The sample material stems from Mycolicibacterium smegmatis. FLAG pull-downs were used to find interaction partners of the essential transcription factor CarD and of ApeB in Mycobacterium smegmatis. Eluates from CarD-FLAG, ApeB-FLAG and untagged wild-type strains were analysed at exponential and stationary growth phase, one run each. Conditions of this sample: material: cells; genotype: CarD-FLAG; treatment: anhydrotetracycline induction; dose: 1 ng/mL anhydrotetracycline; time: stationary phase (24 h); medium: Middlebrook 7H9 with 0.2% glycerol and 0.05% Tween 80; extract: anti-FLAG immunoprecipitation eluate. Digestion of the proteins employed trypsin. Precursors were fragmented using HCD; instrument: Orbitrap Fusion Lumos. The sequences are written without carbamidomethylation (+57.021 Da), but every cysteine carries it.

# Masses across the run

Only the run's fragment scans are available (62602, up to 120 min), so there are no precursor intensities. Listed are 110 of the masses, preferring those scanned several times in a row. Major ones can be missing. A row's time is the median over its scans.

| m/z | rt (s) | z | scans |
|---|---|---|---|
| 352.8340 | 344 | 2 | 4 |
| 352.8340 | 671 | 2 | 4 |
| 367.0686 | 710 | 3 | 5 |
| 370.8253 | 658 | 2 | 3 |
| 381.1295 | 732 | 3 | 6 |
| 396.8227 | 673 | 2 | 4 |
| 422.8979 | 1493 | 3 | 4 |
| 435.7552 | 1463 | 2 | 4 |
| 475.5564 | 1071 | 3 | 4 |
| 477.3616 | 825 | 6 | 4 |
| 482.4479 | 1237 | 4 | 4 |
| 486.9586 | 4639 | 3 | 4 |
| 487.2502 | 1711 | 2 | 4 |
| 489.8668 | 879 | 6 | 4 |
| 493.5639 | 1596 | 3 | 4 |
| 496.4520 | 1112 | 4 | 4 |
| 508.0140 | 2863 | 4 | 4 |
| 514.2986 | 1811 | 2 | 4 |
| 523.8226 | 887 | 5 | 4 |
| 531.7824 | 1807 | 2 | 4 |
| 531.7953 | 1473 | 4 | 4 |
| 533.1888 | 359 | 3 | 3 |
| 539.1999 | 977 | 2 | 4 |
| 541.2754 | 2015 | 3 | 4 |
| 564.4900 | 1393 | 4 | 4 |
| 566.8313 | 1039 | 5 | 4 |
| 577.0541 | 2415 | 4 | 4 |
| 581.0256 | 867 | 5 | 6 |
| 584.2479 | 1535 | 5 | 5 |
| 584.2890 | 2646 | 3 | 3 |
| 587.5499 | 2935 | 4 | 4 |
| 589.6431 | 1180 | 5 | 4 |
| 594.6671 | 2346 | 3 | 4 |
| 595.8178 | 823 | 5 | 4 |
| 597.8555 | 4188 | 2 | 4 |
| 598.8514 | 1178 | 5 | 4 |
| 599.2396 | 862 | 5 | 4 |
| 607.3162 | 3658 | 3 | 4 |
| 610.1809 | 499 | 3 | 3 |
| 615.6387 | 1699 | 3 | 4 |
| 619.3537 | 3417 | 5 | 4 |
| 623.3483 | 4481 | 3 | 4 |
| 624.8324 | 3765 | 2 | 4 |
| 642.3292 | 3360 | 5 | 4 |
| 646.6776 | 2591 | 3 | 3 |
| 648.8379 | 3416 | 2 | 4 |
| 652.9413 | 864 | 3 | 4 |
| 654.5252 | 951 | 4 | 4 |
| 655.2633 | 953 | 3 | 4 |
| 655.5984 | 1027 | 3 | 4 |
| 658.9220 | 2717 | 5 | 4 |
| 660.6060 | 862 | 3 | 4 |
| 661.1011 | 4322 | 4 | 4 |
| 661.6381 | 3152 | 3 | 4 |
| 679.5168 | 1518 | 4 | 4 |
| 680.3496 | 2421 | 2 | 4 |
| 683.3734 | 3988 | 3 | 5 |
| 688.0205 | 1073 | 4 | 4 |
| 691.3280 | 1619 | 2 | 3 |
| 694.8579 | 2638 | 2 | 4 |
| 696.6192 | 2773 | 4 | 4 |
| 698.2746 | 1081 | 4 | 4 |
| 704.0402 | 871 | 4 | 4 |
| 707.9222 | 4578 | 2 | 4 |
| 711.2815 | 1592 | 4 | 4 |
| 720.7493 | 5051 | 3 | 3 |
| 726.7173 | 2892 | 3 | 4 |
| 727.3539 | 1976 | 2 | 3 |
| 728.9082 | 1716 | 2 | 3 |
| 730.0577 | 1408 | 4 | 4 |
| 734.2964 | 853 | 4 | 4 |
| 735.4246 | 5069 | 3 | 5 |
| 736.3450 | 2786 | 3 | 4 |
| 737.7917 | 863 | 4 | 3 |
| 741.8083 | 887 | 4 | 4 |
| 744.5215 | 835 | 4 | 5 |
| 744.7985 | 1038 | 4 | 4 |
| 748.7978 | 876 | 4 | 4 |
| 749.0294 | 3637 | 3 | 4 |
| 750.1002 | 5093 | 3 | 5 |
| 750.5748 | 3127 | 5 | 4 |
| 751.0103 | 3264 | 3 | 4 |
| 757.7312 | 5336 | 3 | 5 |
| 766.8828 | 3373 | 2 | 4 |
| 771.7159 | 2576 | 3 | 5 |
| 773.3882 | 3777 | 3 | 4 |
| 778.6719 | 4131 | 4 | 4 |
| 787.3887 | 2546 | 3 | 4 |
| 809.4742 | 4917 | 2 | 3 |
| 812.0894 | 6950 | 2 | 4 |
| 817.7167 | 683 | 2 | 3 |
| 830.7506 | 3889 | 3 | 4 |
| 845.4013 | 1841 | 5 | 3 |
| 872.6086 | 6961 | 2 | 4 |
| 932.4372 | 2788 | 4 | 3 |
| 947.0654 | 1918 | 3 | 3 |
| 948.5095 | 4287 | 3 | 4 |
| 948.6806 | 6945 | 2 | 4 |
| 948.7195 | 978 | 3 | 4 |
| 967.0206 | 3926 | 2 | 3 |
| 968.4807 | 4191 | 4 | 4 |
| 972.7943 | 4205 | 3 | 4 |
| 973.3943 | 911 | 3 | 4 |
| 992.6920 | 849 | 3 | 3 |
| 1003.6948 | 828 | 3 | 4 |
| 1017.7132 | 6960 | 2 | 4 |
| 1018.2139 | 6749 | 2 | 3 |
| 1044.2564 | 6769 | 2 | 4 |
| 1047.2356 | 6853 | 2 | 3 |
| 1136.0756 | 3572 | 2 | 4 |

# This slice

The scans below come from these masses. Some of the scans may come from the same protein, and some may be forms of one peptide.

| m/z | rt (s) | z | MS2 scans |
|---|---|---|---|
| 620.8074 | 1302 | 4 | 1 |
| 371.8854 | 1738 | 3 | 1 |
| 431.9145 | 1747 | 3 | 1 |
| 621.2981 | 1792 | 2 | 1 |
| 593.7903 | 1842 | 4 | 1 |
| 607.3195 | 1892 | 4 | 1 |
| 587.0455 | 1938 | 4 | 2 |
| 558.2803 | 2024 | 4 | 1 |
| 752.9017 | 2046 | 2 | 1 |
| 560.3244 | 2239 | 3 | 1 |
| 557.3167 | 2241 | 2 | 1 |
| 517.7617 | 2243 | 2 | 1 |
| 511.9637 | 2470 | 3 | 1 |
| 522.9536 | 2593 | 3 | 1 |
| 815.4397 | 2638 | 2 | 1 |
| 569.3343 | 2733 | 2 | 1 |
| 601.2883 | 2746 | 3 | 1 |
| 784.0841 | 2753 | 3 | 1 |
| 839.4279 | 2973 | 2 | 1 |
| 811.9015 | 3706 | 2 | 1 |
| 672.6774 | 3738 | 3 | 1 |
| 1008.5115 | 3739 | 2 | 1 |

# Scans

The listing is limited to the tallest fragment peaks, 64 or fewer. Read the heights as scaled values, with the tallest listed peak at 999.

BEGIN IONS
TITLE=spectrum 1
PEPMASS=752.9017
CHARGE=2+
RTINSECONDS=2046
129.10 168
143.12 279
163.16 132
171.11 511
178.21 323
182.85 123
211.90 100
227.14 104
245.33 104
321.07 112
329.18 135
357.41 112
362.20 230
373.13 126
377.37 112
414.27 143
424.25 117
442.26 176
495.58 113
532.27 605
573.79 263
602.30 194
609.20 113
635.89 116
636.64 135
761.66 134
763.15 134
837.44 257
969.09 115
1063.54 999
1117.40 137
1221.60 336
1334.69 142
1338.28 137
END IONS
Fragment matches: [(362.20, "y3"), (837.44, "y7"), (1063.54, "y9"), (532.27, "y9^2+"), (1221.60, "y11"), (1334.69, "y12"), (171.11, "b2"), (442.26, "b5"), (129.10, "y1-H2O"), (573.79, "y10-H2O^2+"), (602.30, "y11-H2O^2+"), (424.25, "b5-H2O"), (143.12, "a2"), (414.27, "a5"), (329.18, "int(ITN)")]
Proposed peptide: AVIGTPEAQYITNK
Est. probability: 90%

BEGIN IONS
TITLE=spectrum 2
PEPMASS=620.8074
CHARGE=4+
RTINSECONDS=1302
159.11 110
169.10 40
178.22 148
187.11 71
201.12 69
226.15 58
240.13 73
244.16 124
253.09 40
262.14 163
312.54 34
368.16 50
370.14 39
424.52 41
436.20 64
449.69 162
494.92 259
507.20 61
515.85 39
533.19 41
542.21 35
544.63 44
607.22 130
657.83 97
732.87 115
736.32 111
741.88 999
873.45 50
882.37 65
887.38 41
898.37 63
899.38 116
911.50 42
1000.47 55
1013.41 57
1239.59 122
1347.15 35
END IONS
Fragment matches: [(244.16, "y2"), (657.83, "y12^2+"), (741.88, "y14^2+"), (494.92, "y14^3+"), (187.11, "b2"), (736.32, "b7"), (899.38, "b8"), (226.15, "y2-H2O"), (732.87, "y14-H2O^2+"), (169.10, "b2-H2O"), (882.37, "b8-NH3"), (159.11, "a2"), (240.13, "int(PAA)")]
Proposed peptide: SVYTGNNYVPAAPESSDREAKPK
Est. probability: 90%

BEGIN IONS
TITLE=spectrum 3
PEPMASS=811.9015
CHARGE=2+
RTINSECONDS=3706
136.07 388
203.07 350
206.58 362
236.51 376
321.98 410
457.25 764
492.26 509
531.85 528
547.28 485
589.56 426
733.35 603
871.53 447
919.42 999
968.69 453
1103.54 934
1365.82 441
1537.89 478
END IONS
Fragment matches: [(457.25, "y4"), (733.35, "y6"), (919.42, "y8"), (1103.54, "y10")]
Proposed peptide: APFGFAIADFEPGQR
Est. probability: 90%

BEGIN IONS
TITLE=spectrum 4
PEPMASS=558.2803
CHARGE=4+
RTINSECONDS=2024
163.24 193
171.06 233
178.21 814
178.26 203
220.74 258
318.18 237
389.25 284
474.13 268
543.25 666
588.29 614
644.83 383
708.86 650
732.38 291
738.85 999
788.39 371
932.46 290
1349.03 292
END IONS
Fragment matches: [(732.38, "y5"), (932.46, "y7"), (588.29, "y10^2+"), (644.83, "y11^2+"), (708.86, "y13^2+")]
Proposed peptide: QAGMQVGAAGALSGVAEYEKHR
Est. probability: 60%
Runners-up: something else (prob. 40%)

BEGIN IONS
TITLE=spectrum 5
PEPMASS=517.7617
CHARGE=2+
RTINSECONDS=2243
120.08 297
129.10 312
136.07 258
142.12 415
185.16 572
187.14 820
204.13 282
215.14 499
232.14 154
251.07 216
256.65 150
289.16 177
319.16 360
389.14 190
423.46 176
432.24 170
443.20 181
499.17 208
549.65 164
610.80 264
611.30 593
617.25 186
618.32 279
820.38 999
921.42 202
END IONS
Fragment matches: [(204.13, "y2"), (319.16, "y3"), (432.24, "y4"), (618.32, "y5"), (820.38, "y7"), (921.42, "y8"), (215.14, "b2"), (129.10, "y1-H2O"), (187.14, "a2"), (389.14, "int(SDW)")]
Proposed peptide: LTSDWLDGK
Est. probability: 99%

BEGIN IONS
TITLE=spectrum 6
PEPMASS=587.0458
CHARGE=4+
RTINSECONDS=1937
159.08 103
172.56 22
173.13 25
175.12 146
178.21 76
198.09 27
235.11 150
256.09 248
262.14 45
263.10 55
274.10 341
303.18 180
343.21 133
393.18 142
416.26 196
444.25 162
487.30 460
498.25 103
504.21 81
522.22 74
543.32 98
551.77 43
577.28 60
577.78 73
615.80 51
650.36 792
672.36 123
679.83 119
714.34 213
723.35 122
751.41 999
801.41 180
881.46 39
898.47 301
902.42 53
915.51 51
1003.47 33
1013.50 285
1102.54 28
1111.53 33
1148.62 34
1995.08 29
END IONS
Fragment matches: [(175.12, "y1"), (343.21, "y3"), (444.25, "y4"), (543.32, "y5"), (672.36, "y6"), (801.41, "y7"), (1003.47, "b8"), (1102.54, "b9"), (551.77, "b9^2+"), (615.80, "b11^2+"), (679.83, "b12^2+"), (723.35, "b13^2+"), (714.34, "b13-H2O^2+")]
Proposed peptide: VSNEWHHLVGAQSVEEVTPAR
Est. probability: 99%
Looks chimeric with: ASDFTYAIQR, 2+, precursor 586.29. Ions: b2 159.08, b3 274.10, y2 303.18, y3 416.26, y4 487.30, b5 522.22, y5 650.36, y6 751.41, y7 898.47, y8 1013.50

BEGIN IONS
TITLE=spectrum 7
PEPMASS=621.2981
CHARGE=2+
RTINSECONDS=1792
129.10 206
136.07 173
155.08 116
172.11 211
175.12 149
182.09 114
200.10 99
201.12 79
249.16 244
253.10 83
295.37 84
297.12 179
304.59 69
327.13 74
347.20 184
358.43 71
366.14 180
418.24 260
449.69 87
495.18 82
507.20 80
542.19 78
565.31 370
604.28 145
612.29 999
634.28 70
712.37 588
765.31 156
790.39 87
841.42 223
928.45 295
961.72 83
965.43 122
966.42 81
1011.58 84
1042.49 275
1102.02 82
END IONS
Fragment matches: [(175.12, "y1"), (347.20, "y3"), (418.24, "y4"), (565.31, "y5"), (712.37, "y6"), (841.42, "y7"), (928.45, "y8"), (1042.49, "y9"), (200.10, "b2"), (966.42, "b9"), (182.09, "b2-H2O"), (297.12, "b3-NH3"), (172.11, "a2"), (612.29, "parent-H2O^2+")]
Proposed peptide: QANSEFFAATR
Est. probability: 99%

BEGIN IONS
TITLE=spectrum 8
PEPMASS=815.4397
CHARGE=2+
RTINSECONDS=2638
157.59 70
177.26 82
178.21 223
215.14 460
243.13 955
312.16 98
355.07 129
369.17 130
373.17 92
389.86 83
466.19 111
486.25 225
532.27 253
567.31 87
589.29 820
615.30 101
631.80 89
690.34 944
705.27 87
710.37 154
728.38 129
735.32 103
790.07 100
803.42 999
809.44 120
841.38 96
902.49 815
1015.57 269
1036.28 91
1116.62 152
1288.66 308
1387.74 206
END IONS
Fragment matches: [(532.27, "y6"), (589.29, "y7"), (690.34, "y8"), (803.42, "y9"), (902.49, "y10"), (1015.57, "y11"), (1116.62, "y12"), (1288.66, "y14"), (1387.74, "y15"), (243.13, "b2"), (615.30, "b6"), (728.38, "b7"), (710.37, "b7-H2O"), (809.44, "b8-H2O"), (215.14, "a2"), (373.17, "int(VGDT)")]
Proposed peptide: LEVGDTLVITGPSGSGK
Est. probability: 99%

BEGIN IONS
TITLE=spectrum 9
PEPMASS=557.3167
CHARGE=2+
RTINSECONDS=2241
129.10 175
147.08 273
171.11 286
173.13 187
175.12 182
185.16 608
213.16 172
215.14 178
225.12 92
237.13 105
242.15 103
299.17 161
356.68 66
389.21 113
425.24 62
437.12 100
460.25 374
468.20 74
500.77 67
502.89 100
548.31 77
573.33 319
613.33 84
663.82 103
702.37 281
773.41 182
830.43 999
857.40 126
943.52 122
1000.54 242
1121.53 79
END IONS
Fragment matches: [(175.12, "y1"), (389.21, "y3"), (460.25, "y4"), (573.33, "y5"), (702.37, "y6"), (773.41, "y7"), (830.43, "y8"), (943.52, "y9"), (1000.54, "y10"), (500.77, "y10^2+"), (171.11, "b2"), (548.31, "parent-H2O^2+"), (242.15, "int(IGA)"), (299.17, "int(GIGA)")]
Proposed peptide: IGIGAEIAVDR
Est. probability: 99%

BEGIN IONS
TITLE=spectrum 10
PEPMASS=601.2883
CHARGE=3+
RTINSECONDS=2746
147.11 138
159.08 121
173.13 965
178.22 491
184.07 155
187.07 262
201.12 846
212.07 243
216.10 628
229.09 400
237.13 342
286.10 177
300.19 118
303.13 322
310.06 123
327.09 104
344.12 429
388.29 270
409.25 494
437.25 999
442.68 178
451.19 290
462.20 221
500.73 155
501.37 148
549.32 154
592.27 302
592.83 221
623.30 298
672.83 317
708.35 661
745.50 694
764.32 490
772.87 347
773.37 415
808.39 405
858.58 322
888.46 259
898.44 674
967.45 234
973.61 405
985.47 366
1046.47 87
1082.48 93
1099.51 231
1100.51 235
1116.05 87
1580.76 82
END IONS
Fragment matches: [(623.30, "y10^2+"), (672.83, "y11^2+"), (708.35, "y12^2+"), (772.87, "y13^2+"), (808.39, "y14^2+"), (187.07, "b2"), (159.08, "a2"), (773.37, "y13^2+ isotope")]
Proposed peptide: DAAEAVAFYRGEFAER
Est. probability: 90%

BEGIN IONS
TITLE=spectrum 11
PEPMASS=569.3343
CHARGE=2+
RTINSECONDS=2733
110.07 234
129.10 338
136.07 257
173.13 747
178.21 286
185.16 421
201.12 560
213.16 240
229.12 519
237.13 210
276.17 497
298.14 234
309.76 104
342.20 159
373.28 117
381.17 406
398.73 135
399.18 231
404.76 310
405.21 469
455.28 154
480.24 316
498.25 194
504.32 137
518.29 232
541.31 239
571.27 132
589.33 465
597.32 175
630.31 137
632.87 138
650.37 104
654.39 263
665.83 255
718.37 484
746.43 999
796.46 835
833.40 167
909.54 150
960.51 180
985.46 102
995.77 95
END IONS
Fragment matches: [(541.31, "y5"), (796.46, "y8"), (398.73, "y8^2+"), (909.54, "y9"), (455.28, "y9^2+"), (229.12, "b2"), (342.20, "b3"), (129.10, "y1-H2O"), (201.12, "a2"), (110.07, "imm H")]
Proposed peptide: DLIAALGHSLK
Est. probability: 90%

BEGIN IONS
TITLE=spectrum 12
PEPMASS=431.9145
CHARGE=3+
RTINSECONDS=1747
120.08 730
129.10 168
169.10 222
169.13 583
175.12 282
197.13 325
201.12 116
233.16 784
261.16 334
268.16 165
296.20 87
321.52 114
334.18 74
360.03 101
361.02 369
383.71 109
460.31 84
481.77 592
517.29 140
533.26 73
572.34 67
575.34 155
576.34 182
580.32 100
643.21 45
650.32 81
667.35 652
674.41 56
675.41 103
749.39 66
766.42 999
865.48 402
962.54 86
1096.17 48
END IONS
Fragment matches: [(175.12, "y1"), (580.32, "y4"), (667.35, "y5"), (334.18, "y5^2+"), (766.42, "y6"), (383.71, "y6^2+"), (865.48, "y7"), (962.54, "y8"), (481.77, "y8^2+"), (321.52, "y8^3+"), (517.29, "y9^2+"), (261.16, "b2"), (650.32, "y5-NH3"), (749.39, "y6-NH3"), (233.16, "a2"), (169.10, "int(AP)"), (169.13, "int(PV-CO)"), (197.13, "int(PV)"), (268.16, "int(APV)"), (296.20, "int(PVV)"), (120.08, "imm F")]
Proposed peptide: LFAPVVSNYKR
Est. probability: 99%

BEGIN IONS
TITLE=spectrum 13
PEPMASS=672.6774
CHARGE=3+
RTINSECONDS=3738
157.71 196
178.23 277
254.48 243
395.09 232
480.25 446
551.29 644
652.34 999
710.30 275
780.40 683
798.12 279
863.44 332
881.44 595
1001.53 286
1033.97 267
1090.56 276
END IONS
Fragment matches: [(480.25, "y4"), (551.29, "y5"), (652.34, "y6"), (780.40, "y7"), (881.44, "y8"), (863.44, "y8-H2O"), (1090.56, "y11-H2O")]
Proposed peptide: FFNGEVTLGGLTQTASAFR
Est. probability: 90%

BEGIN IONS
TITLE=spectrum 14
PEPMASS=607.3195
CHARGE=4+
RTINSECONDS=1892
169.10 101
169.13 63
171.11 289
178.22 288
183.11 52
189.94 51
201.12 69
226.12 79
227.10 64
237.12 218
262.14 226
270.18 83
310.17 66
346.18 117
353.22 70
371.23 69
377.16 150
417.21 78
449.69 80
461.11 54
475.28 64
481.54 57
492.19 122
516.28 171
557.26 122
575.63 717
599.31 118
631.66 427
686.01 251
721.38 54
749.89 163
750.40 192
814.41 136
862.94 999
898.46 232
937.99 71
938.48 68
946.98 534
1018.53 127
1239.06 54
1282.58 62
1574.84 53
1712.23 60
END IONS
Fragment matches: [(475.28, "y4"), (721.38, "y13^2+"), (749.89, "y14^2+"), (814.41, "y15^2+"), (862.94, "y16^2+"), (575.63, "y16^3+"), (898.46, "y17^2+"), (599.31, "y17^3+"), (946.98, "y18^2+"), (631.66, "y18^3+"), (686.01, "y19^3+"), (171.11, "b2"), (270.18, "b3"), (371.23, "b4"), (938.48, "y18-NH3^2+"), (353.22, "b4-H2O"), (516.28, "b5-H2O"), (169.10, "int(PA)"), (183.11, "int(VT-H2O)"), (201.12, "int(VT)"), (227.10, "int(PE)"), (750.40, "y14^2+ isotope")]
Proposed peptide: AVVTYPAPEGSVSDEKLAHTLNK
Est. probability: 90%

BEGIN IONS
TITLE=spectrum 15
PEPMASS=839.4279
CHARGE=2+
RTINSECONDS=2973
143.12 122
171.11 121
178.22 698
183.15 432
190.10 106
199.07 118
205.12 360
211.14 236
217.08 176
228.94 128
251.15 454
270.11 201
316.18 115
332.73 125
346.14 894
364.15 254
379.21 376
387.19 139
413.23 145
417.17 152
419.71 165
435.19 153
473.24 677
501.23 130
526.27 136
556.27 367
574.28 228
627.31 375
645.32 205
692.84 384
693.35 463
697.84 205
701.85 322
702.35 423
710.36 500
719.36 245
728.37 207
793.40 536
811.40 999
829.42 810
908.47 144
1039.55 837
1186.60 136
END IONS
Fragment matches: [(205.12, "y2"), (251.15, "b2"), (379.21, "b3"), (526.27, "b4"), (627.31, "b5"), (728.37, "b6"), (829.42, "b7"), (1039.55, "b9"), (1186.60, "b10"), (701.85, "b12^2+"), (710.36, "b6-H2O"), (811.40, "b7-H2O"), (908.47, "b8-H2O"), (692.84, "b12-H2O^2+"), (693.35, "b12-NH3^2+"), (143.12, "int(AV-CO)"), (171.11, "int(AV)"), (183.15, "int(PI-CO)"), (199.07, "int(DT-H2O)"), (211.14, "int(PI)"), (217.08, "int(DT)"), (346.14, "int(FDT-H2O)"), (364.15, "int(FDT)"), (387.19, "int(DTAV)"), (413.23, "int(TTPI)"), (435.19, "int(FDTA)"), (473.24, "int(PIFD)"), (574.28, "int(PIFDT)"), (645.32, "int(PIFDTA)"), (702.35, "b12^2+ isotope")]
Proposed peptide: IHQFTTTPIFDTAVS
Est. probability: 99%

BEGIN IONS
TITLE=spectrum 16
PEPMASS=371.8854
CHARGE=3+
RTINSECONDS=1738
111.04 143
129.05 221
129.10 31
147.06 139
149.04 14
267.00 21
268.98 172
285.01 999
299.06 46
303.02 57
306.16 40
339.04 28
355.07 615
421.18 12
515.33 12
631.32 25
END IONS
Fragment matches: [(306.16, "y2"), (421.18, "y3"), (631.32, "y5")]
Proposed peptide: QLIKPLDMR
Est. probability: 90%

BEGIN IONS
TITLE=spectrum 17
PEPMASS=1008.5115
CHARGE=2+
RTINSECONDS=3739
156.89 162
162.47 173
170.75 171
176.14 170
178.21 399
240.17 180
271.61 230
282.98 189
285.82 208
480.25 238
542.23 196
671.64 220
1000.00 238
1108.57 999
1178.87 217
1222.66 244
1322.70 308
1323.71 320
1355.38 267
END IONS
Fragment matches: [(480.25, "y4"), (1108.57, "y11"), (1322.70, "y13"), (1000.00, "parent-NH3^2+"), (1323.71, "y13 isotope")]
Proposed peptide: FFNGEVTLGGLTQTASAFR
Est. probability: 60%
Runners-up: something else (prob. 40%)

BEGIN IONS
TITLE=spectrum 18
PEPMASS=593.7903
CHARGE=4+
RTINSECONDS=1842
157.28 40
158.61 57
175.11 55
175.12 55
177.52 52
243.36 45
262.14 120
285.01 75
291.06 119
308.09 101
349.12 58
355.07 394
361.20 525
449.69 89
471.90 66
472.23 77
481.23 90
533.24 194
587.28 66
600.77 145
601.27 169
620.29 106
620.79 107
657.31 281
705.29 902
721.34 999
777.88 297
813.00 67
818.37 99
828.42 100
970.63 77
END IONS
Fragment matches: [(175.12, "y1"), (361.20, "y2"), (533.24, "y4"), (705.29, "y6"), (818.37, "y7"), (600.77, "b10^2+"), (657.31, "b11^2+"), (721.34, "b12^2+"), (481.23, "b12^3+"), (777.88, "b13^2+"), (175.11, "a2"), (601.27, "b10^2+ isotope")]
Proposed peptide: TTVEQHHTHELQLLGDGDWR
Est. probability: 90%

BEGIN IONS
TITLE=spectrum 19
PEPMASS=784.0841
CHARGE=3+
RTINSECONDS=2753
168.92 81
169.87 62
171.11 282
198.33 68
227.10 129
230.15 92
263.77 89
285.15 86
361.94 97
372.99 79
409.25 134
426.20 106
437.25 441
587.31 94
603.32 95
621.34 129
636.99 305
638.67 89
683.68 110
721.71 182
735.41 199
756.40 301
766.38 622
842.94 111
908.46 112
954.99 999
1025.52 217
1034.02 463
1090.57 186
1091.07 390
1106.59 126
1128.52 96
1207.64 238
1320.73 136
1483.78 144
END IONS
Relative to scan 1, this peptide measures about 845.44 Da heavier. Shared peaks include that scan's b2. Moved by the same mass, divided by the ion's charge: that scan's y3 to 1207.64 (y11 here), y9^2+ to 954.99 (y17^2+ here).
Fragment matches: [(735.41, "y7"), (1106.59, "y10"), (1207.64, "y11"), (1320.73, "y12"), (1483.78, "y13"), (954.99, "y17^2+"), (1034.02, "y19^2+"), (1090.57, "y20^2+"), (171.11, "b2"), (1025.52, "y19-NH3^2+"), (227.10, "int(PE)"), (426.20, "int(PEAQ)"), (1091.07, "y20^2+ isotope")]
Proposed peptide: AVIGTPEAQYITNKESGVGFLR
Est. probability: 90%

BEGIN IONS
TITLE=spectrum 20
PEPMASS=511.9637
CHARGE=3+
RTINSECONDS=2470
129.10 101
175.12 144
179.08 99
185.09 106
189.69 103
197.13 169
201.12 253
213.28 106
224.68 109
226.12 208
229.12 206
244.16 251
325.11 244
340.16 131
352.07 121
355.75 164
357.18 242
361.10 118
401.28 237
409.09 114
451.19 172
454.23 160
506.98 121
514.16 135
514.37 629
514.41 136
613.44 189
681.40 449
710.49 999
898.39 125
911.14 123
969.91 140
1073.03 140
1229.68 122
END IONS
Fragment matches: [(175.12, "y1"), (401.28, "y3"), (514.37, "y4"), (613.44, "y5"), (710.49, "y6"), (355.75, "y6^2+"), (229.12, "b2"), (357.18, "b3"), (454.23, "b4"), (201.12, "a2"), (197.13, "int(PV)"), (226.12, "int(QP)"), (340.16, "int(PQN)")]
Proposed peptide: VEQPQNQPVLLLR
Est. probability: 99%

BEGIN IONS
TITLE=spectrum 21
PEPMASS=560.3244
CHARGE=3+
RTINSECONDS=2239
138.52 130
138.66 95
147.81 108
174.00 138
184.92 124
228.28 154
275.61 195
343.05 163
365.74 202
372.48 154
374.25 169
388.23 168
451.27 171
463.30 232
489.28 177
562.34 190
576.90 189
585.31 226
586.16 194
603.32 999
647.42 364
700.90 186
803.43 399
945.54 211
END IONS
Fragment matches: [(388.23, "y4"), (489.28, "y5"), (603.32, "y6"), (803.43, "y8"), (463.30, "b4"), (647.42, "b6"), (585.31, "y6-H2O"), (365.74, "b7-H2O^2+"), (945.54, "b9-H2O")]
Proposed peptide: VHLLLATQSLNTGGVR
Est. probability: 90%

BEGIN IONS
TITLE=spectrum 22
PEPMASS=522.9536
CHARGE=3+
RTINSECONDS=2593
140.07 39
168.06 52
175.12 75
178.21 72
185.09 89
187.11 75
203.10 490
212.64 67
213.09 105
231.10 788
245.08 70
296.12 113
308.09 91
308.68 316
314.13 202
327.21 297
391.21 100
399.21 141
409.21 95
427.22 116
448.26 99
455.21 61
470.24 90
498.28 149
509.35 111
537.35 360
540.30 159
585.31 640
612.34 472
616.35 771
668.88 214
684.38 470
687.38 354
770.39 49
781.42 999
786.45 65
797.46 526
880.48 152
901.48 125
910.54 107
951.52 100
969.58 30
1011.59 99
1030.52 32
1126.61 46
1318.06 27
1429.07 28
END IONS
Fragment matches: [(175.12, "y1"), (399.21, "y3"), (498.28, "y4"), (585.31, "y5"), (684.38, "y6"), (797.46, "y7"), (910.54, "y8"), (1011.59, "y9"), (1126.61, "y10"), (612.34, "y11^2+"), (668.88, "y12^2+"), (231.10, "b2"), (770.39, "b7"), (213.09, "b2-H2O"), (203.10, "a2"), (187.11, "int(VS)"), (296.12, "int(PDT-H2O)"), (314.13, "int(PDT)"), (427.22, "int(LPDT)"), (455.21, "int(ELPD)"), (540.30, "int(PDTIL)")]
Proposed peptide: TELPDTILVSVSHR
Est. probability: 99%
Looks chimeric with: RGLPIEDVAPAGMLK, 3+, precursor 522.96. Ions: b3 327.21, y4 448.26, b5 537.35, y6 616.35, y7 687.38, b7 781.42, y8 786.45, b8 880.48, y9 901.48, b9 951.52, y10 1030.52

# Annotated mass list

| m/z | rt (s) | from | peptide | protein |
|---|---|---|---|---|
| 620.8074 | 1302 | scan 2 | SVYTGNNYVPAAPESSDREAKPK | FtsK domain-containing protein (I7G2E5) |
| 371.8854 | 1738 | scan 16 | QLIKPLDMR | ABC transporter domain protein (I7GA58) |
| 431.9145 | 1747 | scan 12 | LFAPVVSNYKR | ABC transporter domain protein (I7GA58) |
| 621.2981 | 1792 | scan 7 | QANSEFFAATR | FtsK domain-containing protein (I7G2E5) |
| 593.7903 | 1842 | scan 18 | TTVEQHHTHELQLLGDGDWR | ABC transporter domain protein (I7GA58) |
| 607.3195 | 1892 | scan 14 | AVVTYPAPEGSVSDEKLAHTLNK | ABC transporter domain protein (I7GA58) |
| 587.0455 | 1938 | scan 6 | VSNEWHHLVGAQSVEEVTPAR | FtsK domain-containing protein (I7G2E5) |
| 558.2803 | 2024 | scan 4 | QAGMQVGAAGALSGVAEYEKHR (uncertain) | FtsK domain-containing protein (I7G2E5), if the peptide is right |
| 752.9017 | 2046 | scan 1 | AVIGTPEAQYITNK | FtsK domain-containing protein (I7G2E5) |
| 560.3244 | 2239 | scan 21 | VHLLLATQSLNTGGVR | FtsK domain-containing protein (I7G2E5) |
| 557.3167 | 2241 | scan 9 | IGIGAEIAVDR | FtsK domain-containing protein (I7G2E5) |
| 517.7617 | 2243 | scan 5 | LTSDWLDGK | ABC transporter domain protein (I7GA58) |
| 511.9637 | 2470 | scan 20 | VEQPQNQPVLLLR | BFN domain-containing protein (A0QYG0) |
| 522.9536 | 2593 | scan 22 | TELPDTILVSVSHR | ABC transporter domain protein (I7GA58) |
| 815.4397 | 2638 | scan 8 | LEVGDTLVITGPSGSGK | ABC transporter domain protein (I7GA58) |
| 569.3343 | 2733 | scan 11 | DLIAALGHSLK | BFN domain-containing protein (A0QYG0) |
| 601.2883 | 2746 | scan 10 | DAAEAVAFYRGEFAER | ABC transporter domain protein (I7GA58) |
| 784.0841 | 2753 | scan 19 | AVIGTPEAQYITNKESGVGFLR | FtsK domain-containing protein (I7G2E5) |
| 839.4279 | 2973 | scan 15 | IHQFTTTPIFDTAVS | FtsK domain-containing protein (I7G2E5) |
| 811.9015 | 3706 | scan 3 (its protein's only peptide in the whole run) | APFGFAIADFEPGQR | Polyketide cyclase / dehydrase and lipid transport (I7FX48) (rests on one peptide) |
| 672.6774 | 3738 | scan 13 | FFNGEVTLGGLTQTASAFR | ABC transporter domain protein (I7GA58) |
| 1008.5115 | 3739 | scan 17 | FFNGEVTLGGLTQTASAFR (uncertain) | ABC transporter domain protein (I7GA58), if the peptide is right |

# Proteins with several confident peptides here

- Scans 1, 2, 6, 7, 9, 15, 19 and 21: 8 peptides of FtsK domain-containing protein (MSMEI_0062, I7G2E5). These scans cover residues 149-170, 412-432, 626-641, 665-686, 697-719 and 728-742 of its 742 residues. Scan 4 may belong here too.
- Scans 5, 8, 10, 12, 13, 14, 16, 18 and 22: 9 peptides of ABC transporter domain protein (MSMEI_3568, I7GA58). These scans cover residues 159-167, 295-310, 316-326, 357-375, 441-466, 509-531 and 595-628 of its 641 residues. Scan 17 may belong here too.
- Scans 11 and 20: 2 peptides of BFN domain-containing protein (MSMEG_3645, A0QYG0). These scans cover residues 11-23 and 63-73 of its 164 residues.